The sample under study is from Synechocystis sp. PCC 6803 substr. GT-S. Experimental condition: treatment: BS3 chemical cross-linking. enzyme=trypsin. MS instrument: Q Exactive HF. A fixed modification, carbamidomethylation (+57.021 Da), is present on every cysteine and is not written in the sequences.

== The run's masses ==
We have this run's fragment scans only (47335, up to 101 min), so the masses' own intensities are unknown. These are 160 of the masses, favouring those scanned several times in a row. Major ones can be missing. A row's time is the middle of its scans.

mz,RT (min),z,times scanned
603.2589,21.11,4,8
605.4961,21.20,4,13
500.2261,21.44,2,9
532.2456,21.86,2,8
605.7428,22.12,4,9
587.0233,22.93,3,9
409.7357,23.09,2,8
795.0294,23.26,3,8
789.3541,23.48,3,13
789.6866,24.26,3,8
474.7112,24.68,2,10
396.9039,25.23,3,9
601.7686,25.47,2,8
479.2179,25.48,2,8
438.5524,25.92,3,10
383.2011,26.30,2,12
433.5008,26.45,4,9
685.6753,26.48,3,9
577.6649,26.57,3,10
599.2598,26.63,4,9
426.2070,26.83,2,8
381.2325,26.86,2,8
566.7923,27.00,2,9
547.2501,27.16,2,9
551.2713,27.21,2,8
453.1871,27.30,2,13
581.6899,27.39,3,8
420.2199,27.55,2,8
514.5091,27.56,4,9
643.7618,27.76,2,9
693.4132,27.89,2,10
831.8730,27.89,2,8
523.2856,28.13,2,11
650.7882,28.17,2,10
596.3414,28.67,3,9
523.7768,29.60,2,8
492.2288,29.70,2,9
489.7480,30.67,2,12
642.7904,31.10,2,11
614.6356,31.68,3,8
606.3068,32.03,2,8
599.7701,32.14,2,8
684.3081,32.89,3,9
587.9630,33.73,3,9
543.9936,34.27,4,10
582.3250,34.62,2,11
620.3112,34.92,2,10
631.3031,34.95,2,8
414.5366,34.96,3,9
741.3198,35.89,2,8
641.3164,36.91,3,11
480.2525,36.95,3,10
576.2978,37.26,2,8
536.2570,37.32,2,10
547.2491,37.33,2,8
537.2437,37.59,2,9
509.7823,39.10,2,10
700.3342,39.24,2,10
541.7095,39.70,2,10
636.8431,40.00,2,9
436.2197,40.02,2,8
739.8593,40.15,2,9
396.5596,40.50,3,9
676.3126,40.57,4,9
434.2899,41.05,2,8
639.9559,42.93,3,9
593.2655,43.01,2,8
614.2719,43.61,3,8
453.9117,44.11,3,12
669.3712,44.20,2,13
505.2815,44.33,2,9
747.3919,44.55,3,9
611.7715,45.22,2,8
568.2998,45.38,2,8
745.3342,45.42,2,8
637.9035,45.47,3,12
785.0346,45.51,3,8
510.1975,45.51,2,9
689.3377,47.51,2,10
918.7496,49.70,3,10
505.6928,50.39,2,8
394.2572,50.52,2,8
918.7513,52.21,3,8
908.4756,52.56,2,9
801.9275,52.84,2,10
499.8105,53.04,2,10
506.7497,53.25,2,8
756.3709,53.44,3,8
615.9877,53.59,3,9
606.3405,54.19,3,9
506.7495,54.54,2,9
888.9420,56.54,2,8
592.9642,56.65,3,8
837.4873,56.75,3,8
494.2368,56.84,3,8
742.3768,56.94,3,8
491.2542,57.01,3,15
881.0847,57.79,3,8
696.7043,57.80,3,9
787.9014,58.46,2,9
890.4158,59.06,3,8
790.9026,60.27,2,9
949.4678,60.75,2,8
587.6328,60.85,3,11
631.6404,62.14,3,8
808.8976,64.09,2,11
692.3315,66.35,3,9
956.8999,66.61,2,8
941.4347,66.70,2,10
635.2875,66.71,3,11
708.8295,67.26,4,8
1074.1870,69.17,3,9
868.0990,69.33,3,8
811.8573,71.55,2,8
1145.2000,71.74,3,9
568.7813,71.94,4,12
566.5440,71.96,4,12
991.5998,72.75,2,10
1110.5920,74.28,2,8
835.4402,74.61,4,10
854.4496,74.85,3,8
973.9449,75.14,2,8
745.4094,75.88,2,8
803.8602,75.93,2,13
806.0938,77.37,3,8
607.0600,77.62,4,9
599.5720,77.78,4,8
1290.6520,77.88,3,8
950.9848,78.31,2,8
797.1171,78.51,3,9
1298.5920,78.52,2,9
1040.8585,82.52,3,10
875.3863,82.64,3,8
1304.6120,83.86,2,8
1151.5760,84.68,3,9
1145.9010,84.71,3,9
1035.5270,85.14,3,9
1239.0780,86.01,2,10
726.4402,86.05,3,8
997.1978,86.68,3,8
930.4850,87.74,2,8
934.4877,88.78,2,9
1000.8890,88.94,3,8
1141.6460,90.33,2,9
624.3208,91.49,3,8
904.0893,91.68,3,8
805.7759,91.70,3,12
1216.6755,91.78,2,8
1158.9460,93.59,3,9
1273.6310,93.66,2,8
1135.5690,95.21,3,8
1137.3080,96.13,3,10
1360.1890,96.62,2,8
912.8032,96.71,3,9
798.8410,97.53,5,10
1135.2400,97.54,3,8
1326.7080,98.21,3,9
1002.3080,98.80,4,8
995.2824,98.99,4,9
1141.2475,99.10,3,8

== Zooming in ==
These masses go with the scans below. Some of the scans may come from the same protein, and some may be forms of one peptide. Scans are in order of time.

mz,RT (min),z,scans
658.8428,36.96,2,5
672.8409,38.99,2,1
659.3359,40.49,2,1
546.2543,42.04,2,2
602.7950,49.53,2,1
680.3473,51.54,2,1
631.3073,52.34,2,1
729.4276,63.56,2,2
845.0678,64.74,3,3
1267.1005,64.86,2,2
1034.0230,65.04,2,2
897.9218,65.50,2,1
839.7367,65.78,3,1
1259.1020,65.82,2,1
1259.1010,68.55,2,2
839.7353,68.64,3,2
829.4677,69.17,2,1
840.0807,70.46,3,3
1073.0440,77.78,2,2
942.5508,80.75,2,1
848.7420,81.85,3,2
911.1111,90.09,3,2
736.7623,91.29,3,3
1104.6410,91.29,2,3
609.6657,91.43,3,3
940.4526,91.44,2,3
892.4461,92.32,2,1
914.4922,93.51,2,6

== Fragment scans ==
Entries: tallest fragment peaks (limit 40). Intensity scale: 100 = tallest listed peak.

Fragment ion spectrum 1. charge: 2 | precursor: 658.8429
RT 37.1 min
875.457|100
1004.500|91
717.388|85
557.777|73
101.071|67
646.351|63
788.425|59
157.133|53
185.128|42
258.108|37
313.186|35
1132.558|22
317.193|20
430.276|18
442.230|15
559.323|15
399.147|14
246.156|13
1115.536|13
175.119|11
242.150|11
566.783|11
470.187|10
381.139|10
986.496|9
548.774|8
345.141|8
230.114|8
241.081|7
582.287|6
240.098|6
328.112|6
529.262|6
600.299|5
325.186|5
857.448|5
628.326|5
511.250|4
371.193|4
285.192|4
Peak annotations:
175.119 y1
246.156 y2
317.193 y3
430.276 y4
559.323 y5
646.351 y6
717.388 y7
788.425 y8
875.457 y9
1004.500 y10
1132.558 y11
566.783 y11++
185.128 b2
313.186 b3
442.230 b4
529.262 b5
600.299 b6
857.448 y9-H2O
986.496 y10-H2O
1115.536 y11-NH3
557.777 y11-H2O++
511.250 b5-H2O
582.287 b6-H2O
157.133 a2
285.192 a3
230.114 int SAA
240.098 int QE-H2O
242.150 int LQ
258.108 int QE
345.141 int QES
371.193 int LQE
101.071 imm Q
Peptide call: ALQESAASELAAR [high, 99%]
Protein: ATP synthase gamma chain (atpG, P17253)

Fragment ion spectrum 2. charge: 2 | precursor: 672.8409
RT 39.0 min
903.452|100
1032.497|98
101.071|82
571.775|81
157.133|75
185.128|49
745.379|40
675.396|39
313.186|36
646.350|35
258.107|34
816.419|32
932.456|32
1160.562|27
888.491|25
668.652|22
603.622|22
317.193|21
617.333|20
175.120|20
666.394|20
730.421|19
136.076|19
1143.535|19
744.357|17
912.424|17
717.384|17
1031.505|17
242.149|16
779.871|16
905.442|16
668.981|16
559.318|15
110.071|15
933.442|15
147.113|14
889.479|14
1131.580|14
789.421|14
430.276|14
Peak annotations: no assignments
Peptide call: unidentified

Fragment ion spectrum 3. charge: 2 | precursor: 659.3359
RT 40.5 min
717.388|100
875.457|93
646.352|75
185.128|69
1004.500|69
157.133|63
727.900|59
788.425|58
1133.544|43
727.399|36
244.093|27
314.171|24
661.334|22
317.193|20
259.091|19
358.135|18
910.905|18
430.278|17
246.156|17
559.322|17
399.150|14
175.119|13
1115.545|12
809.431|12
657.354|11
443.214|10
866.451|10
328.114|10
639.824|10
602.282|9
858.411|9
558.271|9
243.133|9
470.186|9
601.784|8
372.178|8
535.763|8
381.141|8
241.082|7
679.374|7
Relative to scan 1, this peptide measures about 0.99 Da heavier. Shared peaks include that scan's y3, y4, y5, y6, y7, y8, y9 and y10. Shifted by that mass: scan 1's b3 to 314.171, b4 to 443.214, y11 to 1133.544.
Peak annotations:
175.119 y1
246.156 y2
317.193 y3
430.278 y4
559.322 y5
646.352 y6
717.388 y7
788.425 y8
875.457 y9
1004.500 y10
1133.544 y11
185.128 b2
314.171 b3
443.214 b4
558.271 y11-H2O++
157.133 a2
241.082 int Q[Deamidated]E-H2O
243.133 int LQ[Deamidated]
259.091 int Q[Deamidated]E
372.178 int LQ[Deamidated]E
Peptide call: ALQ[Deamidated]ESAASELAAR [high, 99%]
Protein: ATP synthase gamma chain (atpG, P17253)

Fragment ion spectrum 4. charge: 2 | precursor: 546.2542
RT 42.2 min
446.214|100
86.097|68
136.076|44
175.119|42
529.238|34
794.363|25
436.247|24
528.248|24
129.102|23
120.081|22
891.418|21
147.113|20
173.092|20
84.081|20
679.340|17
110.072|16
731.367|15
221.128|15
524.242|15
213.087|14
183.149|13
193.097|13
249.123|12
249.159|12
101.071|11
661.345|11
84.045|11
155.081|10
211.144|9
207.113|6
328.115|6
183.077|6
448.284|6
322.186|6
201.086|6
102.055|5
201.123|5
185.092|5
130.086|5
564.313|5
Peak annotations:
175.119 y1
322.186 y2
564.313 y4
679.340 y5
794.363 y6
891.418 y7
446.214 y7++
201.086 b2
183.077 b2-H2O
102.055 a1
173.092 a2
185.092 int PD-CO
213.087 int PD
328.115 int PDD
84.045 imm E-H2O
86.097 imm L/I
120.081 imm F
Peptide call: EAPDDEIFR [high, 99%]
Protein: ATP synthase gamma chain (atpG, P17253)

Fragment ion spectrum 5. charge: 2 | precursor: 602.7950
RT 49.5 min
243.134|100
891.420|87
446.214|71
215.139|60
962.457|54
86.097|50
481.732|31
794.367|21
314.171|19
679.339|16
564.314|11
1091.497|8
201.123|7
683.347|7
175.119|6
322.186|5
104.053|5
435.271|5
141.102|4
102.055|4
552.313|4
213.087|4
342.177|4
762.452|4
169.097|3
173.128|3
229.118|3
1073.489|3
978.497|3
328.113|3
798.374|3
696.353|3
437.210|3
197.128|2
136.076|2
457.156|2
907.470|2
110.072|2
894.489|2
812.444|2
Compared with scan 4, this peptide measures about 113.08 Da heavier. Recurring here: scan 4's y1, y2, y4, y5, y6, y7 and y7++. Shifted by that mass: that scan's b2 to 314.171 (b3 here).
Peak annotations:
175.119 y1
322.186 y2
435.271 y3
564.314 y4
679.339 y5
794.367 y6
891.420 y7
446.214 y7++
962.457 y8
481.732 y8++
1091.497 y9
243.134 b2
314.171 b3
437.210 y7-H2O++
1073.489 y9-H2O
215.139 a2
141.102 int AP-CO
169.097 int AP
213.087 int PD
328.113 int PDD
457.156 int PDDE
86.097 imm L/I
102.055 imm E
Peptide call: LEAPDDEIFR [high, 99%]
Protein: ATP synthase gamma chain (atpG, P17253)

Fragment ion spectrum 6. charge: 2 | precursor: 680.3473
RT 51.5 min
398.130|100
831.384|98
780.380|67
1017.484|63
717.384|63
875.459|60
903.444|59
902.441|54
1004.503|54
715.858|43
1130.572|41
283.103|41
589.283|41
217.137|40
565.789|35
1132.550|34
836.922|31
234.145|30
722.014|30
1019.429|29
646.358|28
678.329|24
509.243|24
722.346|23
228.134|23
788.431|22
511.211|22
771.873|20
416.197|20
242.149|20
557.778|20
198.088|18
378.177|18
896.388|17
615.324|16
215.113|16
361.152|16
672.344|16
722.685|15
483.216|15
Compared with scan 1, this peptide measures about 43.01 Da heavier. The peaks in common include that scan's y6, y7, y8, y9, y10 and y11. Moved by the same mass: scan 1's b2 to 228.134.
Peak annotations:
646.358 y6
717.384 y7
788.431 y8
875.459 y9
1004.503 y10
1132.550 y11
228.134 b2
557.778 y11-H2O++
Peptide call: [Carbamyl]-ALQESAASELAAR [low, 60%]
Protein: ATP synthase gamma chain (atpG, P17253), if the peptide is right

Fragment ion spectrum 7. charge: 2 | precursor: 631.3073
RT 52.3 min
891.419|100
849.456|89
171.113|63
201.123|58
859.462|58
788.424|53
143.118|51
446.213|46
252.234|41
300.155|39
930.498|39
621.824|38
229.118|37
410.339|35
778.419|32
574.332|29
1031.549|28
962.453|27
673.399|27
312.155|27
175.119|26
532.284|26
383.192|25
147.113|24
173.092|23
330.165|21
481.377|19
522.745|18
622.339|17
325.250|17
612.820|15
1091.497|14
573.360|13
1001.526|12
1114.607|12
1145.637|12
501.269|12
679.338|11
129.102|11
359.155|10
Against scan 5, this peptide measures about 57.02 Da heavier. The peaks in common include scan 5's y1, y5, y7, y7++, y8 and y9. Moved by the same mass: that scan's b2 to 300.155 (b3 here).
Peak annotations:
175.119 y1
679.338 y5
891.419 y7
446.213 y7++
962.453 y8
1091.497 y9
171.113 b2
300.155 b3
143.118 a2
Peptide call: GLEAPDDEIFR [high, 99%]
Protein: ATP synthase gamma chain (atpG, P17253)

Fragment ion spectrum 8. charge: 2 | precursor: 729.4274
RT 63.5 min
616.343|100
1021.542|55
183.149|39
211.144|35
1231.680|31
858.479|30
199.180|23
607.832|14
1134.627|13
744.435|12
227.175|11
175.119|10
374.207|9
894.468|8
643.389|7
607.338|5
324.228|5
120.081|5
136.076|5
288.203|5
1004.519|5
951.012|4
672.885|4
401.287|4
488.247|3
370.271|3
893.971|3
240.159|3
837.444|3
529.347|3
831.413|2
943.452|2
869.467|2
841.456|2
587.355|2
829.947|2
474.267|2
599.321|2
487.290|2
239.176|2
Peak annotations:
175.119 y1
288.203 y2
401.287 y3
529.347 y4
643.389 y5
744.435 y6
858.479 y7
1021.542 y8
1134.627 y9
1231.680 y10
616.343 y10++
672.885 y11++
227.175 b2
324.228 b3
841.456 y7-NH3
1004.519 y8-NH3
607.338 y10-H2O++
607.832 y10-NH3++
199.180 a2
183.149 int LP-CO
211.144 int LP
374.207 int PLY
487.290 int LPLY
488.247 int PLYN
136.076 imm Y
Peptide call: LLPLYNTNQLLR [high, 99%]
Protein: ATP synthase gamma chain (atpG, P17253)

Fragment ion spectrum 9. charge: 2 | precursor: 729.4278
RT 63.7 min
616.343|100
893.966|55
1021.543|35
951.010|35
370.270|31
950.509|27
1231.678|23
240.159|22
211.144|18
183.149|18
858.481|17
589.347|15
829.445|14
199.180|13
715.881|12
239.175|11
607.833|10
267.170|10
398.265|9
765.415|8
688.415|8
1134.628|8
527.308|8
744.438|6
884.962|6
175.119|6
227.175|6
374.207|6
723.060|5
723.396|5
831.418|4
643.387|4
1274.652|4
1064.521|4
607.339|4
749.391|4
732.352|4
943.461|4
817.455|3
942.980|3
The same precursor as scan 8 and at about the same time. Recurring here: scan 8's y1, y5, y6, y7, y8, y9, y10 and y10++.
Peak annotations:
175.119 y1
643.387 y5
744.438 y6
858.481 y7
1021.543 y8
1134.628 y9
1231.678 y10
616.343 y10++
227.175 b2
607.339 y10-H2O++
607.833 y10-NH3++
199.180 a2
374.207 int PLY
Peptide call: LLPLYNTNQLLR [high, 99%]
Protein: ATP synthase gamma chain (atpG, P17253)

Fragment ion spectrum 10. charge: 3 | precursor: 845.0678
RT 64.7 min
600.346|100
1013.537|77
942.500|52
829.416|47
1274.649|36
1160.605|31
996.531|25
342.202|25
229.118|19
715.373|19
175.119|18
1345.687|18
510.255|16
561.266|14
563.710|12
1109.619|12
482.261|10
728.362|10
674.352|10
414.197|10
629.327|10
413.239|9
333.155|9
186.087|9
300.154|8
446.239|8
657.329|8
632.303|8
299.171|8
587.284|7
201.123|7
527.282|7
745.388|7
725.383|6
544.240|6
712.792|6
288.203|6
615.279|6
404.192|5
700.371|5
Peak annotations:
725.383 y6
996.531 y9
1109.619 y10
Peptide call: M[Oxidation]TAM[Oxidation]SNASDNAGQLIGTLTLSYNK [low, 60%]
Protein: ATP synthase gamma chain (atpG, P17253), if the peptide is right
Probable second peptide in the scan: IDIANFALNDPNTIR [z=2] - y1 175.119, b2 229.118, y2 288.203, b3 342.202, b4 413.239, b5 527.282, y5 600.346, b6 674.352, y6 715.373, b7 745.388, y7 829.416, y8 942.500, y9 1013.537, y10 1160.605, y11 1274.649, y12 1345.687

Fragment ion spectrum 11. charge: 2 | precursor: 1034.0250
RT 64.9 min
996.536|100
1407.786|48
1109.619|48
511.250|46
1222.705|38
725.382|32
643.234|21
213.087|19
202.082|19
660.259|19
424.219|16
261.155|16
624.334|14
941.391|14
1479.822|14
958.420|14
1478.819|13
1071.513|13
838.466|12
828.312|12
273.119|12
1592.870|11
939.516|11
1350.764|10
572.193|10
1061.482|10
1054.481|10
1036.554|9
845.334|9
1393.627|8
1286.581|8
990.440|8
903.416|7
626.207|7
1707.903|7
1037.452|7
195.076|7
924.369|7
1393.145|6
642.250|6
Peak annotations:
261.155 y2
424.219 y3
511.250 y4
624.334 y5
725.382 y6
838.466 y7
939.516 y8
996.536 y9
1109.619 y10
1222.705 y11
1350.764 y12
1407.786 y13
1478.819 y14
1592.870 y15
1707.903 y16
202.082 b2
273.119 b3
660.259 b7
845.334 b9
958.420 b10
1071.513 b11
572.193 b6-NH3
642.250 b7-H2O
643.234 b7-NH3
828.312 b9-NH3
941.391 b10-NH3
1054.481 b11-NH3
1479.822 y14 13C
Peptide call: SNASDNAGQLIGTLTLSYNK [high, 99%]
Protein: ATP synthase gamma chain (atpG, P17253)

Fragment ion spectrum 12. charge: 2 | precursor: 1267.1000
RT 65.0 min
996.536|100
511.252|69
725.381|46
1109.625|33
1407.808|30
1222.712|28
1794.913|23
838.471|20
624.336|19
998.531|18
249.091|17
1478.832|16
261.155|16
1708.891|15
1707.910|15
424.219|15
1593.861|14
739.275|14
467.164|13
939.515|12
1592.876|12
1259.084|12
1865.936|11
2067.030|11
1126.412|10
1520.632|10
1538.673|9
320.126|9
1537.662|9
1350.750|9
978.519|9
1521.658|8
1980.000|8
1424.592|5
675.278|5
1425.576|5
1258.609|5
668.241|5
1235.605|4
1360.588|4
Against scan 11, this peptide measures about 466.15 Da heavier. Recurring here: scan 11's y9, y10, y11, y12, y13, y14, y15 and y16. Shifted by that mass: that scan's b2 to 668.241 (b6 here), b3 to 739.275 (b7 here), b7 to 1126.412 (b11 here), b10 to 1424.592 (b14 here), b11 to 1537.662 (b15 here).
Peak annotations:
261.155 y2
424.219 y3
511.252 y4
624.336 y5
725.381 y6
838.471 y7
939.515 y8
996.536 y9
1109.625 y10
1222.712 y11
1350.750 y12
1407.808 y13
1478.832 y14
1592.876 y15
1707.910 y16
1794.913 y17
1865.936 y18
1980.000 y19
2067.030 y20
249.091 b2
320.126 b3
467.164 b4
668.241 b6
739.275 b7
1126.412 b11
1424.592 b14
1537.662 b15
978.519 y9-H2O
675.278 b7-CH4SO
1360.588 b14-CH4SO
1520.632 b15-NH3
1538.673 b15 13C
Peptide call: M[Oxidation]TAM[Oxidation]SNASDNAGQLIGTLTLSYNK [high, 99%]
Protein: ATP synthase gamma chain (atpG, P17253)

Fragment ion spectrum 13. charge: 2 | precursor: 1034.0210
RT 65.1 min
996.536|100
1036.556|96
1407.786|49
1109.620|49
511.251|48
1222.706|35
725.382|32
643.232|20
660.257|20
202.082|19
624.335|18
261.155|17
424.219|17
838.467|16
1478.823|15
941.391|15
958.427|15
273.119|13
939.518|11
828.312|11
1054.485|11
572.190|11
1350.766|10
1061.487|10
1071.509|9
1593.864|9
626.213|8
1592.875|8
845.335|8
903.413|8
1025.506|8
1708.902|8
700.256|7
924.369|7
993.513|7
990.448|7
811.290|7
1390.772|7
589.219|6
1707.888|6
The same precursor as scan 11 and at about the same time. Shared peaks include scan 11's y9, y10, y11, y12, y13, y14, y15 and y16.
Peak annotations:
261.155 y2
424.219 y3
511.251 y4
624.335 y5
725.382 y6
838.467 y7
939.518 y8
996.536 y9
1109.620 y10
1222.706 y11
1350.766 y12
1407.786 y13
1478.823 y14
1592.875 y15
1707.888 y16
202.082 b2
273.119 b3
589.219 b6
660.257 b7
845.335 b9
958.427 b10
1071.509 b11
572.190 b6-NH3
643.232 b7-NH3
700.256 b8-NH3
828.312 b9-NH3
941.391 b10-NH3
1054.485 b11-NH3
1025.506 parent-NH3++
1708.902 y16 13C
Peptide call: SNASDNAGQLIGTLTLSYNK [high, 99%]
Protein: ATP synthase gamma chain (atpG, P17253)

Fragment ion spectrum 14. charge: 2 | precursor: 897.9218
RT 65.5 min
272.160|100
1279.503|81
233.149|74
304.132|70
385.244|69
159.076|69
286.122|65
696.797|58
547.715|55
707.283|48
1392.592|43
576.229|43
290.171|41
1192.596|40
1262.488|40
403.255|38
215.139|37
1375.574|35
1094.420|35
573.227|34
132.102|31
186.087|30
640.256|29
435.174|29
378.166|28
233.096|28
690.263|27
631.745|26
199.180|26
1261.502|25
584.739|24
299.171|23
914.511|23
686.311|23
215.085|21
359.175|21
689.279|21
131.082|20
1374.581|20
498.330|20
Peak annotations:
132.102 y1
233.149 y2
290.171 y3
403.255 y4
233.096 b2
304.132 b3
435.174 b4
707.283 b7
1094.420 b11
1279.503 b13
1392.592 b14
215.139 y2-H2O
272.160 y3-H2O
385.244 y4-H2O
498.330 y5-H2O
215.085 b2-H2O
286.122 b3-H2O
689.279 b7-H2O
690.263 b7-NH3
1261.502 b13-H2O
1262.488 b13-NH3
1374.581 b14-H2O
131.082 int AS-CO
159.076 int AS
186.087 int NA
299.171 int GQL
Peptide call: MTAMSNASDNAGQLIGTL [high, 99%]
Protein: ATP synthase gamma chain (atpG, P17253)

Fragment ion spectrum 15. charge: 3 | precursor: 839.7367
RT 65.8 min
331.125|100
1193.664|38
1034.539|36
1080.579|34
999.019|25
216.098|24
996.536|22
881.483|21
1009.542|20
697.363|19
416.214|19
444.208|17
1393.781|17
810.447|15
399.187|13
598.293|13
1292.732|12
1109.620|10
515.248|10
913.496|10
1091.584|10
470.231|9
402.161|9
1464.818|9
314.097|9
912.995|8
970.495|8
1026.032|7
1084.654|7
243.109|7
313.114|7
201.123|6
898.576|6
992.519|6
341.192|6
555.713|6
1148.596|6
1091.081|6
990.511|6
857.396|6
Peak annotations:
996.536 y9
1109.620 y10
990.511 y19++
Peptide call: MTAM[Oxidation]SNASDNAGQLIGTLTLSYNK [low, 40%] or M[Oxidation]TAMSNASDNAGQLIGTLTLSYNK [very low, 15%]
Positional isomers that this scan does not fully resolve.
Protein: ATP synthase gamma chain (atpG, P17253), if the peptide is right

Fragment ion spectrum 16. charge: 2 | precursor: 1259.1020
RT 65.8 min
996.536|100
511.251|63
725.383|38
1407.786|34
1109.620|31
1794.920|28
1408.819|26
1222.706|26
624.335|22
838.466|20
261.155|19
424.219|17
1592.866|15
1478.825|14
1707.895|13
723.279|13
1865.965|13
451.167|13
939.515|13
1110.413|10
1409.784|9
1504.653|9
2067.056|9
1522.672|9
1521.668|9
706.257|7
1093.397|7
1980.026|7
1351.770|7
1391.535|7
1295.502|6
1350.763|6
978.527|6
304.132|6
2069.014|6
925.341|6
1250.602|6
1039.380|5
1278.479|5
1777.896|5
Relative to scan 12, this peptide measures about 16.00 Da lighter. Shared peaks include that scan's y11, y12, y13, y14, y15, y16, y17 and y18. Moved by the same mass: scan 12's b3 to 304.132, b4 to 451.167, b7 to 723.279, b11 to 1110.413, b15 to 1521.668.
Peak annotations:
261.155 y2
424.219 y3
511.251 y4
624.335 y5
725.383 y6
838.466 y7
939.515 y8
996.536 y9
1109.620 y10
1222.706 y11
1350.763 y12
1407.786 y13
1478.825 y14
1592.866 y15
1707.895 y16
1794.920 y17
1865.965 y18
304.132 b3
451.167 b4
723.279 b7
925.341 b9
1039.380 b10
1110.413 b11
1295.502 b13
1521.668 b15
978.527 y9-H2O
1777.896 y17-NH3
706.257 b7-NH3
1093.397 b11-NH3
1278.479 b13-NH3
1504.653 b15-NH3
1351.770 y12 13C
1522.672 b15 13C
Peptide call: MTAM[Oxidation]SNASDNAGQLIGTLTLSYNK [fairly high, 95%]
Protein: ATP synthase gamma chain (atpG, P17253)

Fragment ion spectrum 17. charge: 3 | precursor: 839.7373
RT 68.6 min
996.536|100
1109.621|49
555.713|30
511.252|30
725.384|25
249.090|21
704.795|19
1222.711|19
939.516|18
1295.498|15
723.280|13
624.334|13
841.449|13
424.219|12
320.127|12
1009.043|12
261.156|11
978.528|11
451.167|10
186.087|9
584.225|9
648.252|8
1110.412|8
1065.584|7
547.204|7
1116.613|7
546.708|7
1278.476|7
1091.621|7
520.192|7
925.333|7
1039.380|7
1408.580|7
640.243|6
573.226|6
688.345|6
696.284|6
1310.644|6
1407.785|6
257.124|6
The same neutral mass as scan 16, at another charge, but 3 min later. A modification may sit on another residue here, which would move the fragments between the two sites. Recurring here: scan 16's y4, y5, y6, y8, y9, y10, y11 and y13.
Peak annotations:
261.156 y2
424.219 y3
511.252 y4
624.334 y5
725.384 y6
939.516 y8
996.536 y9
1109.621 y10
1222.711 y11
1407.785 y13
249.090 b2
320.127 b3
451.167 b4
723.280 b7
925.333 b9
1039.380 b10
1110.412 b11
1295.498 b13
1408.580 b14
978.528 y9-H2O
520.192 b5-H2O
1278.476 b13-NH3
186.087 int NA
257.124 int AGQ
Peptide call: M[Oxidation]TAMSNASDNAGQLIGTLTLSYNK [high, 99%]
Protein: ATP synthase gamma chain (atpG, P17253)

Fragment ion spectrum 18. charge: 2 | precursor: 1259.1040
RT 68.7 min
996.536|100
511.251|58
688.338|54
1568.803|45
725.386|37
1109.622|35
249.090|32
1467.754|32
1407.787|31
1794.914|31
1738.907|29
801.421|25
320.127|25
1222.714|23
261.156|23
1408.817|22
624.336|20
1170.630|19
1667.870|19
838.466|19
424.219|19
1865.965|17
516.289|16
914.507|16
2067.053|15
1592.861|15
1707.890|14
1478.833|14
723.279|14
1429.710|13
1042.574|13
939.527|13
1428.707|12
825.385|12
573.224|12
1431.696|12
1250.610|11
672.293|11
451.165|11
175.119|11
The same neutral mass as scan 17, at another charge and at about the same time. Recurring here: scan 17's y3, y4, y5, y6, y9, y10, y11 and y13.
Peak annotations:
261.156 y2
424.219 y3
511.251 y4
624.336 y5
725.386 y6
838.466 y7
996.536 y9
1109.622 y10
1222.714 y11
1407.787 y13
1478.833 y14
1592.861 y15
1707.890 y16
1794.914 y17
1865.965 y18
2067.053 y20
249.090 b2
320.127 b3
451.165 b4
723.279 b7
Peptide call: M[Oxidation]TAMSNASDNAGQLIGTLTLSYNK [high, 98%]
Protein: ATP synthase gamma chain (atpG, P17253)

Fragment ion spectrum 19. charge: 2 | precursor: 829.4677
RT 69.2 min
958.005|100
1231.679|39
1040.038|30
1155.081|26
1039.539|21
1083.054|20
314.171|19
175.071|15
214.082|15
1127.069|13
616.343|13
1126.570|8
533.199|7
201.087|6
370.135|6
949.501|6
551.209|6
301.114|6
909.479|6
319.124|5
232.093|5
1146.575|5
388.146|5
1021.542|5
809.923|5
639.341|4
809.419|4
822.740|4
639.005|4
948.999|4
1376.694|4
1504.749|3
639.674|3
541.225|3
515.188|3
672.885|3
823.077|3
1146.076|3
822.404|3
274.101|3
Against scan 9, the neutral mass is about 200.08 Da heavier. The peaks in common include scan 9's y8, y10 and y10++.
Peak annotations:
1021.542 y8
1231.679 y10
616.343 y10++
672.885 y11++
201.087 b2
314.171 b3
Peptide call: EALLPLYNTNQLLR [medium, 70%]
Protein: ATP synthase gamma chain (atpG, P17253), if the peptide is right

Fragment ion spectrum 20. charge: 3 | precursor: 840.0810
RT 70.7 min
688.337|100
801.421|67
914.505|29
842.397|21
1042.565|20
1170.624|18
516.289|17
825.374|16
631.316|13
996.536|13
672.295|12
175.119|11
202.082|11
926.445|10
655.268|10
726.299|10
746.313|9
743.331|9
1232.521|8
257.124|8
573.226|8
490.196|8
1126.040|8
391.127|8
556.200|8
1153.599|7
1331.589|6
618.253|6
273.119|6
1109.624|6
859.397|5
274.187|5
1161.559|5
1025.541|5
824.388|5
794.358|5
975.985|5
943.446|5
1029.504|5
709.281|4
Peak annotations:
996.536 y9
1109.624 y10
746.313 b8-CH4SO
Peptide call: MTAM[Oxidation]SNASDNAGQLIGTLTLSYNK at M+1 [very low, 35%] or M[Oxidation]TAMSNASDNAGQLIGTLTLSYNK at M+1 [very low, 15%]
Positional isomers that this scan does not fully resolve.
Protein: ATP synthase gamma chain (atpG, P17253), if the peptide is right

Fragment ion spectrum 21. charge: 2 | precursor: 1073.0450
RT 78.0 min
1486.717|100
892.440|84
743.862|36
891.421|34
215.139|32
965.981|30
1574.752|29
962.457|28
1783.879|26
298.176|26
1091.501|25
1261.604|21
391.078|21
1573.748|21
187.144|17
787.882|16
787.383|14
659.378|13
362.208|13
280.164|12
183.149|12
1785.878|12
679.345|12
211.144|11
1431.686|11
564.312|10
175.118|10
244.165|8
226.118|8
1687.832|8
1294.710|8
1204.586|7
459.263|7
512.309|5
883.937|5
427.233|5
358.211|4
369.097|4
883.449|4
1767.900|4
Relative to scan 7, this peptide measures about 883.48 Da heavier. Shared peaks include that scan's y1, y5, y7, y8 and y9.
Peak annotations:
175.118 y1
564.312 y4
679.345 y5
891.421 y7
962.457 y8
1091.501 y9
1204.586 y10
1261.604 y11
1486.717 y13
743.862 y13++
1573.748 y14
787.383 y14++
1783.879 y16
892.440 y16++
965.981 y17++
215.139 b2
362.208 b3
459.263 b4
659.378 b6
883.449 y16-H2O++
883.937 y16-NH3++
187.144 a2
183.149 int PL-CO
211.144 int PL
226.118 int PQ
280.164 int PLS-H2O
298.176 int PLS
358.211 int LFP
787.882 y14++ 13C
1574.752 y14 13C
Peptide call: TLFPLSPQGLEAPDDEIFR [high, 99%]
Protein: ATP synthase gamma chain (atpG, P17253)

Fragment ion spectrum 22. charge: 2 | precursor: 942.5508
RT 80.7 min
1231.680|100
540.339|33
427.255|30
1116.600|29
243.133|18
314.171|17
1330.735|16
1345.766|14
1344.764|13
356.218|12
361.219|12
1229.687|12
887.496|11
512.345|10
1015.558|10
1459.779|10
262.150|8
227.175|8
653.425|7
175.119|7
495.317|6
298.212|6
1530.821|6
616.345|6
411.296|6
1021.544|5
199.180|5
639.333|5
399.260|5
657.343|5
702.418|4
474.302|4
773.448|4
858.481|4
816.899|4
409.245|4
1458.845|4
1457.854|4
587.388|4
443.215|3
Compared with scan 9, this peptide measures about 426.25 Da heavier. Shared peaks include that scan's b2, y1, y7, y8, y10 and y10++.
Peak annotations:
175.119 y1
858.481 y7
1021.544 y8
1231.680 y10
616.345 y10++
1344.764 y11
1457.854 y12
227.175 b2
356.218 b3
427.255 b4
540.339 b5
653.425 b6
409.245 b4-H2O
199.180 a2
399.260 a4
512.345 a5
243.133 int LE
298.212 int ALL
314.171 int LEA
1345.766 y11 13C
1458.845 y12 13C
Peptide call: ILEALLPLYNTNQLLR [high, 99%]
Protein: ATP synthase gamma chain (atpG, P17253)

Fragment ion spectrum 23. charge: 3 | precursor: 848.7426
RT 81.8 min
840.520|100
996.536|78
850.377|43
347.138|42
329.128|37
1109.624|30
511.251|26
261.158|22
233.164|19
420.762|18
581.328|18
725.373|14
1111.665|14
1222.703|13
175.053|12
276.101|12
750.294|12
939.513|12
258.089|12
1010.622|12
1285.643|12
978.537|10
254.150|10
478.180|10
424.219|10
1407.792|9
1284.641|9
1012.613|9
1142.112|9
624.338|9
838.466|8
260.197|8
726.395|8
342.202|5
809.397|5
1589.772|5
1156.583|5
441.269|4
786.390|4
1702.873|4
Relative to scan 12, this peptide measures about 11.02 Da heavier. Shared peaks include scan 12's y5, y6, y7, y8, y9, y10, y11 and y13. Moved by the same mass: scan 12's b4 to 478.180, b7 to 750.294.
Peak annotations:
261.158 y2
424.219 y3
511.251 y4
624.338 y5
725.373 y6
838.466 y7
939.513 y8
996.536 y9
1109.624 y10
1222.703 y11
1407.792 y13
175.053 b1
276.101 b2
347.138 b3
478.180 b4
750.294 b7
978.537 y9-H2O
258.089 b2-H2O
329.128 b3-H2O
Peptide call: [Carbamyl]-MTAMSNASDNAGQLIGTLTLSYNK [fairly high, 90%]
Protein: ATP synthase gamma chain (atpG, P17253)

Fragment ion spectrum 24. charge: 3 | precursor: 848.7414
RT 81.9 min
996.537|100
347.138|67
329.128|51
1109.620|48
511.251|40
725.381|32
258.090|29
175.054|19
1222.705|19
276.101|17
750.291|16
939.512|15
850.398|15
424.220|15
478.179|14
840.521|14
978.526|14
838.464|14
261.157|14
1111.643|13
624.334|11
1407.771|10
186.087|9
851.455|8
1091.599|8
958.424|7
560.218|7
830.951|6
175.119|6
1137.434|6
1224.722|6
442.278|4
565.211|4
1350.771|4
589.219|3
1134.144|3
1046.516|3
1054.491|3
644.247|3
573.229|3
Same precursor as scan 23 and at about the same time. The peaks in common include that scan's y5, y6, y7, y8, y9, y10, y11 and y13.
Peak annotations:
261.157 y2
424.220 y3
511.251 y4
624.334 y5
725.381 y6
838.464 y7
939.512 y8
996.537 y9
1109.620 y10
1222.705 y11
1350.771 y12
1407.771 y13
175.054 b1
276.101 b2
347.138 b3
478.179 b4
565.211 b5
750.291 b7
1137.434 b11
978.526 y9-H2O
1091.599 y10-H2O
258.090 b2-H2O
329.128 b3-H2O
186.087 int NA
Peptide call: [Carbamyl]-MTAMSNASDNAGQLIGTLTLSYNK [fairly high, 90%]
Protein: ATP synthase gamma chain (atpG, P17253)

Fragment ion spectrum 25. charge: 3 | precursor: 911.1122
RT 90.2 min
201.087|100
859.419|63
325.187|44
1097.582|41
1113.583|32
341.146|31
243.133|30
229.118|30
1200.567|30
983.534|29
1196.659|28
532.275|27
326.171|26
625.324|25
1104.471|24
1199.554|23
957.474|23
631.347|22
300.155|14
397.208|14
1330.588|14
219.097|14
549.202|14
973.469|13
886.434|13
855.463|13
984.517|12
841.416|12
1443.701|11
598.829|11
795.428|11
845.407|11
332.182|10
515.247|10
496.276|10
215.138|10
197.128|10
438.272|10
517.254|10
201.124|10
Peak annotations:
219.097 y2
332.182 y3
229.118 b2
300.155 b3
397.208 b4
496.276 b5
625.324 b6
859.419 b8
1199.554 b11
1330.588 b12
201.087 y2-H2O
841.416 b8-H2O
201.124 a2
325.187 int PVQ
326.171 int PVE
341.146 int PQD
438.272 int PVQI
1200.567 b11 13C
Peptide call: VEAPVESFPQDMIFEQDPVQILEA [fairly high, 90%]
Protein: ATP synthase gamma chain (atpG, P17253)

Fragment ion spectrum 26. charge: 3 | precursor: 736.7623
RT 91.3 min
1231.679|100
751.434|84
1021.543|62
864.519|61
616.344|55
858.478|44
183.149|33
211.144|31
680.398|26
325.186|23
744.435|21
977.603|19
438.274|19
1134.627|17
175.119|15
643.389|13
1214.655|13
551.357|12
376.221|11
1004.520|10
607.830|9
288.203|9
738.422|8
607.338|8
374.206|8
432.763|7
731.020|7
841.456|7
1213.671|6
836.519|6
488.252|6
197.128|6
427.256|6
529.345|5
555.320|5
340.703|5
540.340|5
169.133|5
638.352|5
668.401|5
Compared with scan 22, the neutral mass is about 324.18 Da heavier. Recurring here: that scan's y1, y7, y8, y10 and y10++. Shifted by that mass: that scan's b2 to 551.357 (b5 here), b3 to 680.398 (b6 here), b4 to 751.434 (b7 here), b5 to 864.519 (b8 here), b6 to 977.603 (b9 here).
Peak annotations:
175.119 y1
288.203 y2
529.345 y4
643.389 y5
744.435 y6
858.478 y7
1021.543 y8
1134.627 y9
1231.679 y10
616.344 y10++
197.128 b2
325.186 b3
438.274 b4
551.357 b5
680.398 b6
751.434 b7
864.519 b8
977.603 b9
841.456 y7-NH3
1004.520 y8-NH3
1213.671 y10-H2O
1214.655 y10-NH3
607.338 y10-H2O++
607.830 y10-NH3++
169.133 a2
836.519 a8
183.149 int LP-CO
211.144 int LP
374.206 int PLY
427.256 int ILEA
488.252 int PLYN
Peptide call: PVQILEALLPLYNTNQLLR [high, 99%]
Protein: ATP synthase gamma chain (atpG, P17253)

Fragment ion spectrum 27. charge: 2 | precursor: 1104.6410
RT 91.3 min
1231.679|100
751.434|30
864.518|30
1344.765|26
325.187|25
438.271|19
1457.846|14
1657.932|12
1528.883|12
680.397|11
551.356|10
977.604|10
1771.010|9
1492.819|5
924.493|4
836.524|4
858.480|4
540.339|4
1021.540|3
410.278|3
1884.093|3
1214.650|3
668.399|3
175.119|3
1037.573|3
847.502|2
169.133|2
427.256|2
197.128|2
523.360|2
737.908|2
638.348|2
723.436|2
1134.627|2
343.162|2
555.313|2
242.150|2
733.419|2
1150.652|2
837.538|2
Same neutral mass as scan 26, at another charge and at about the same time. Shared peaks include scan 26's b7, b8, b9, y1, y7, y8, y9 and y10.
Peak annotations:
175.119 y1
858.480 y7
1021.540 y8
1134.627 y9
1231.679 y10
1344.765 y11
1457.846 y12
1528.883 y13
1657.932 y14
1771.010 y15
1884.093 y16
197.128 b2
325.187 b3
438.271 b4
551.356 b5
680.397 b6
751.434 b7
864.518 b8
977.604 b9
1214.650 y10-NH3
733.419 b7-H2O
169.133 a2
410.278 a4
523.360 a5
723.436 a7
836.524 a8
242.150 int QI
427.256 int ILEA
Peptide call: PVQILEALLPLYNTNQLLR [high, 99%]
Protein: ATP synthase gamma chain (atpG, P17253)

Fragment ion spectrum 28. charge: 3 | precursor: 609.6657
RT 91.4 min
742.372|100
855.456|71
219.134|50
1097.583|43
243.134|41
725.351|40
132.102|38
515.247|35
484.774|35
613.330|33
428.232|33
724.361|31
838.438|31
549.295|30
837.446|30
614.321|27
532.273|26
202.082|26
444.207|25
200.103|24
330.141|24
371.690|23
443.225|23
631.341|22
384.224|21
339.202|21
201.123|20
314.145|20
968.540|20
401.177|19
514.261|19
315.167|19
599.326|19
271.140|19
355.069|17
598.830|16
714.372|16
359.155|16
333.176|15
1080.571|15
Peak annotations:
132.102 y1
219.134 y2
333.176 y3
532.273 y6
631.341 y7
200.103 b2
271.140 b3
384.224 b4
613.330 b6
742.372 b7
855.456 b8
968.540 b9
1097.583 b10
201.123 y2-H2O
315.167 y3-H2O
443.225 y5-H2O
444.207 y5-NH3
514.261 y6-H2O
515.247 y6-NH3
724.361 b7-H2O
725.351 b7-NH3
837.446 b8-H2O
202.082 int NS
243.134 int EL
314.145 int AGAN
330.141 int GANS
359.155 int TQE
Peptide call: QAAITQELLEVVAGANSL [high, 99%]
Protein: ATP synthase gamma chain (atpG, P17253)

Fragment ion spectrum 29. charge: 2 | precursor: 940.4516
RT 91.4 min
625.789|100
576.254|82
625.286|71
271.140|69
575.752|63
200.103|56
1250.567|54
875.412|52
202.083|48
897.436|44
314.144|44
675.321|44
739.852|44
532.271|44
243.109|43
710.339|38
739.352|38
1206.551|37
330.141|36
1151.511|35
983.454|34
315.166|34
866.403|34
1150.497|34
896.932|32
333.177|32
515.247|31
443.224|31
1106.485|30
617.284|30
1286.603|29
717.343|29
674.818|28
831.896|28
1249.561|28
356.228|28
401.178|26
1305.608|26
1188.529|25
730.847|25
Peak annotations:
333.177 y3
532.271 y6
200.103 b2
271.140 b3
1150.497 b10
1249.561 b11
315.166 y3-H2O
443.224 y5-H2O
515.247 y6-NH3
243.109 int GAN
314.144 int AGAN
330.141 int GANS
Peptide call: QAAITQELLEVVAGANSL, carrying an iron(III) ion in place of three protons (+52.911 Da) at an undetermined site [low, 40%]
Protein: ATP synthase gamma chain (atpG, P17253), if the peptide is right

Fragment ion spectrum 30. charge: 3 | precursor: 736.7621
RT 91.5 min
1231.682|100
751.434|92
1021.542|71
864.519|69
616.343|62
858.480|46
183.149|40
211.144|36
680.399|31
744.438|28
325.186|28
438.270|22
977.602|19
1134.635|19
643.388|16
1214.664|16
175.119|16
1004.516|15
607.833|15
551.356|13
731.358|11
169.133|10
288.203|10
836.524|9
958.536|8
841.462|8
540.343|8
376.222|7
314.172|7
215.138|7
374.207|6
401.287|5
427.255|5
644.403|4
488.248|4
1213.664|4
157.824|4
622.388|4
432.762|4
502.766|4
The same precursor as scan 26 and at about the same time. The peaks in common include scan 26's y2, y5, y6, y7, y8, y9, y10 and y10++.
Peak annotations:
175.119 y1
288.203 y2
401.287 y3
643.388 y5
744.438 y6
858.480 y7
1021.542 y8
1134.635 y9
1231.682 y10
616.343 y10++
325.186 b3
438.270 b4
551.356 b5
680.399 b6
751.434 b7
864.519 b8
977.602 b9
1004.516 y8-NH3
502.766 y8-NH3++
1213.664 y10-H2O
607.833 y10-NH3++
169.133 a2
836.524 a8
183.149 int LP-CO
211.144 int LP
314.172 int LEA
374.207 int PLY
427.255 int ILEA
488.248 int PLYN
Peptide call: PVQILEALLPLYNTNQLLR [high, 99%]
Protein: ATP synthase gamma chain (atpG, P17253)

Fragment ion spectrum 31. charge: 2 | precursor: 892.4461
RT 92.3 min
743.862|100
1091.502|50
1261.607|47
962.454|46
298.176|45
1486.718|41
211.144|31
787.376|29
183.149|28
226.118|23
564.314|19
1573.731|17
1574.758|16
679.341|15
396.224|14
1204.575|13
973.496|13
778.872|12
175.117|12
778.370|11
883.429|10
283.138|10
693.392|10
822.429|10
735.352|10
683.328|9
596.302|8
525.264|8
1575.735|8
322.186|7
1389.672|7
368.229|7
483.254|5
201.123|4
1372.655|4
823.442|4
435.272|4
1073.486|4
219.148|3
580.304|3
Relative to scan 21, this peptide measures about 361.20 Da lighter. Shared peaks include scan 21's y8, y9, y10, y11, y13, y13++, y14 and y14++. Shifted by that mass: scan 21's b6 to 298.176 (b3 here).
Peak annotations:
175.117 y1
322.186 y2
435.272 y3
564.314 y4
679.341 y5
962.454 y8
1091.502 y9
1204.575 y10
1261.607 y11
1389.672 y12
1486.718 y13
743.862 y13++
1573.731 y14
787.376 y14++
211.144 b2
298.176 b3
580.304 b6
693.392 b7
822.429 b8
1073.486 y9-H2O
1372.655 y12-NH3
735.352 y13-NH3++
778.370 y14-H2O++
778.872 y14-NH3++
973.496 b10-NH3
183.149 a2
883.429 parent-H2O++
201.123 int LS
226.118 int PQ
283.138 int PQG
396.224 int PQGL
525.264 int PQGLE
596.302 int PQGLEA
Peptide call: PLSPQGLEAPDDEIFR [high, 99%]
Protein: ATP synthase gamma chain (atpG, P17253)

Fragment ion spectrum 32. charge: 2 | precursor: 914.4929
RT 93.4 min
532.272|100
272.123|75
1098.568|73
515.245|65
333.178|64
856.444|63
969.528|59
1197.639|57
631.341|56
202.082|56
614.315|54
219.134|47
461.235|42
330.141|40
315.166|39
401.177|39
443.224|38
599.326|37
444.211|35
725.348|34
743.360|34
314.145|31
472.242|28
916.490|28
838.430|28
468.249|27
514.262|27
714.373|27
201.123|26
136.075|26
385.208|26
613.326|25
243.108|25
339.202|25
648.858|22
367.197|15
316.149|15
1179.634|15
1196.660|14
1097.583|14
Compared with scan 28, the neutral mass is about 1.00 Da heavier. The peaks in common include scan 28's y2, y3, y6 and y7. Moved by the same mass: scan 28's b6 to 614.315, b7 to 743.360, b8 to 856.444, b9 to 969.528, b10 to 1098.568.
Peak annotations:
219.134 y2
333.178 y3
461.235 y5
532.272 y6
631.341 y7
272.123 b3
385.208 b4
614.315 b6
743.360 b7
856.444 b8
969.528 b9
1098.568 b10
1197.639 b11
201.123 y2-H2O
315.166 y3-H2O
316.149 y3-NH3
443.224 y5-H2O
444.211 y5-NH3
514.262 y6-H2O
515.245 y6-NH3
613.326 y7-H2O
1196.660 y12-H2O
367.197 b4-H2O
468.249 b5-H2O
725.348 b7-H2O
838.430 b8-H2O
1179.634 b11-H2O
202.082 int NS
243.108 int GAN
314.145 int AGAN
330.141 int GANS
472.242 int ITQE
Peptide call: Q[Deamidated]AAITQELLEVVAGANSL [high, 98%]
Protein: ATP synthase gamma chain (atpG, P17253)

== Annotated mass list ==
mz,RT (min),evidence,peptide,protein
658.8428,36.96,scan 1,ALQESAASELAAR,atpG
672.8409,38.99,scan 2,unlabelled,-
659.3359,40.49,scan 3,ALQ[Deamidated]ESAASELAAR,atpG
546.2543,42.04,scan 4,EAPDDEIFR,atpG
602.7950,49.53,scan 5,LEAPDDEIFR,atpG
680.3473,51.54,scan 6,[Carbamyl]-ALQESAASELAAR (uncertain),"atpG, if the peptide is right"
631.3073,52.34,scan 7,GLEAPDDEIFR,atpG
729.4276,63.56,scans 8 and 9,LLPLYNTNQLLR,atpG
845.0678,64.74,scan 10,M[Oxidation]TAM[Oxidation]SNASDNAGQLIGTLTLSYNK (uncertain),"atpG, if the peptide is right"
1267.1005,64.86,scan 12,M[Oxidation]TAM[Oxidation]SNASDNAGQLIGTLTLSYNK,atpG
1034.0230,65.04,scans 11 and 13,SNASDNAGQLIGTLTLSYNK,atpG
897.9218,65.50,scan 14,MTAMSNASDNAGQLIGTL,atpG
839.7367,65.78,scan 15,MTAM[Oxidation]SNASDNAGQLIGTLTLSYNK (only a guess),"atpG, if the peptide is right"
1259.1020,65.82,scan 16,MTAM[Oxidation]SNASDNAGQLIGTLTLSYNK,atpG
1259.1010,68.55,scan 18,M[Oxidation]TAMSNASDNAGQLIGTLTLSYNK,atpG
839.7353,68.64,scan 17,M[Oxidation]TAMSNASDNAGQLIGTLTLSYNK,atpG
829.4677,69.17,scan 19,EALLPLYNTNQLLR (uncertain),"atpG, if the peptide is right"
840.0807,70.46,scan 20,MTAM[Oxidation]SNASDNAGQLIGTLTLSYNK at M+1 (only a guess),"atpG, if the peptide is right"
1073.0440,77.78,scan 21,TLFPLSPQGLEAPDDEIFR,atpG
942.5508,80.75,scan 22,ILEALLPLYNTNQLLR,atpG
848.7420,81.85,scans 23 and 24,[Carbamyl]-MTAMSNASDNAGQLIGTLTLSYNK,atpG
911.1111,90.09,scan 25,VEAPVESFPQDMIFEQDPVQILEA,atpG
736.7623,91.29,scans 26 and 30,PVQILEALLPLYNTNQLLR,atpG
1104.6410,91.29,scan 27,PVQILEALLPLYNTNQLLR,atpG
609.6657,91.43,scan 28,QAAITQELLEVVAGANSL,atpG
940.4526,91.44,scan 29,"QAAITQELLEVVAGANSL plus an iron(III) ion in place of three protons (+52.911 Da), site not determined (only a guess)","atpG, if the peptide is right"
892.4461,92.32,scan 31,PLSPQGLEAPDDEIFR,atpG
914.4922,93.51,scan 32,Q[Deamidated]AAITQELLEVVAGANSL,atpG

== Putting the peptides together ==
- Scans 1, 3, 4, 5, 7, 8, 9, 11, 12, 13, 14, 16, 17, 18, 21, 22, 23, 24, 25, 26, 27, 28, 30, 31 and 32: 14 peptides of ATP synthase gamma chain (atpG, P17253). These scans cover residues 189-207, 222-294 and 297-314 of its 314 residues. Scans 6, 10, 15, 19, 20 and 29 may belong here too.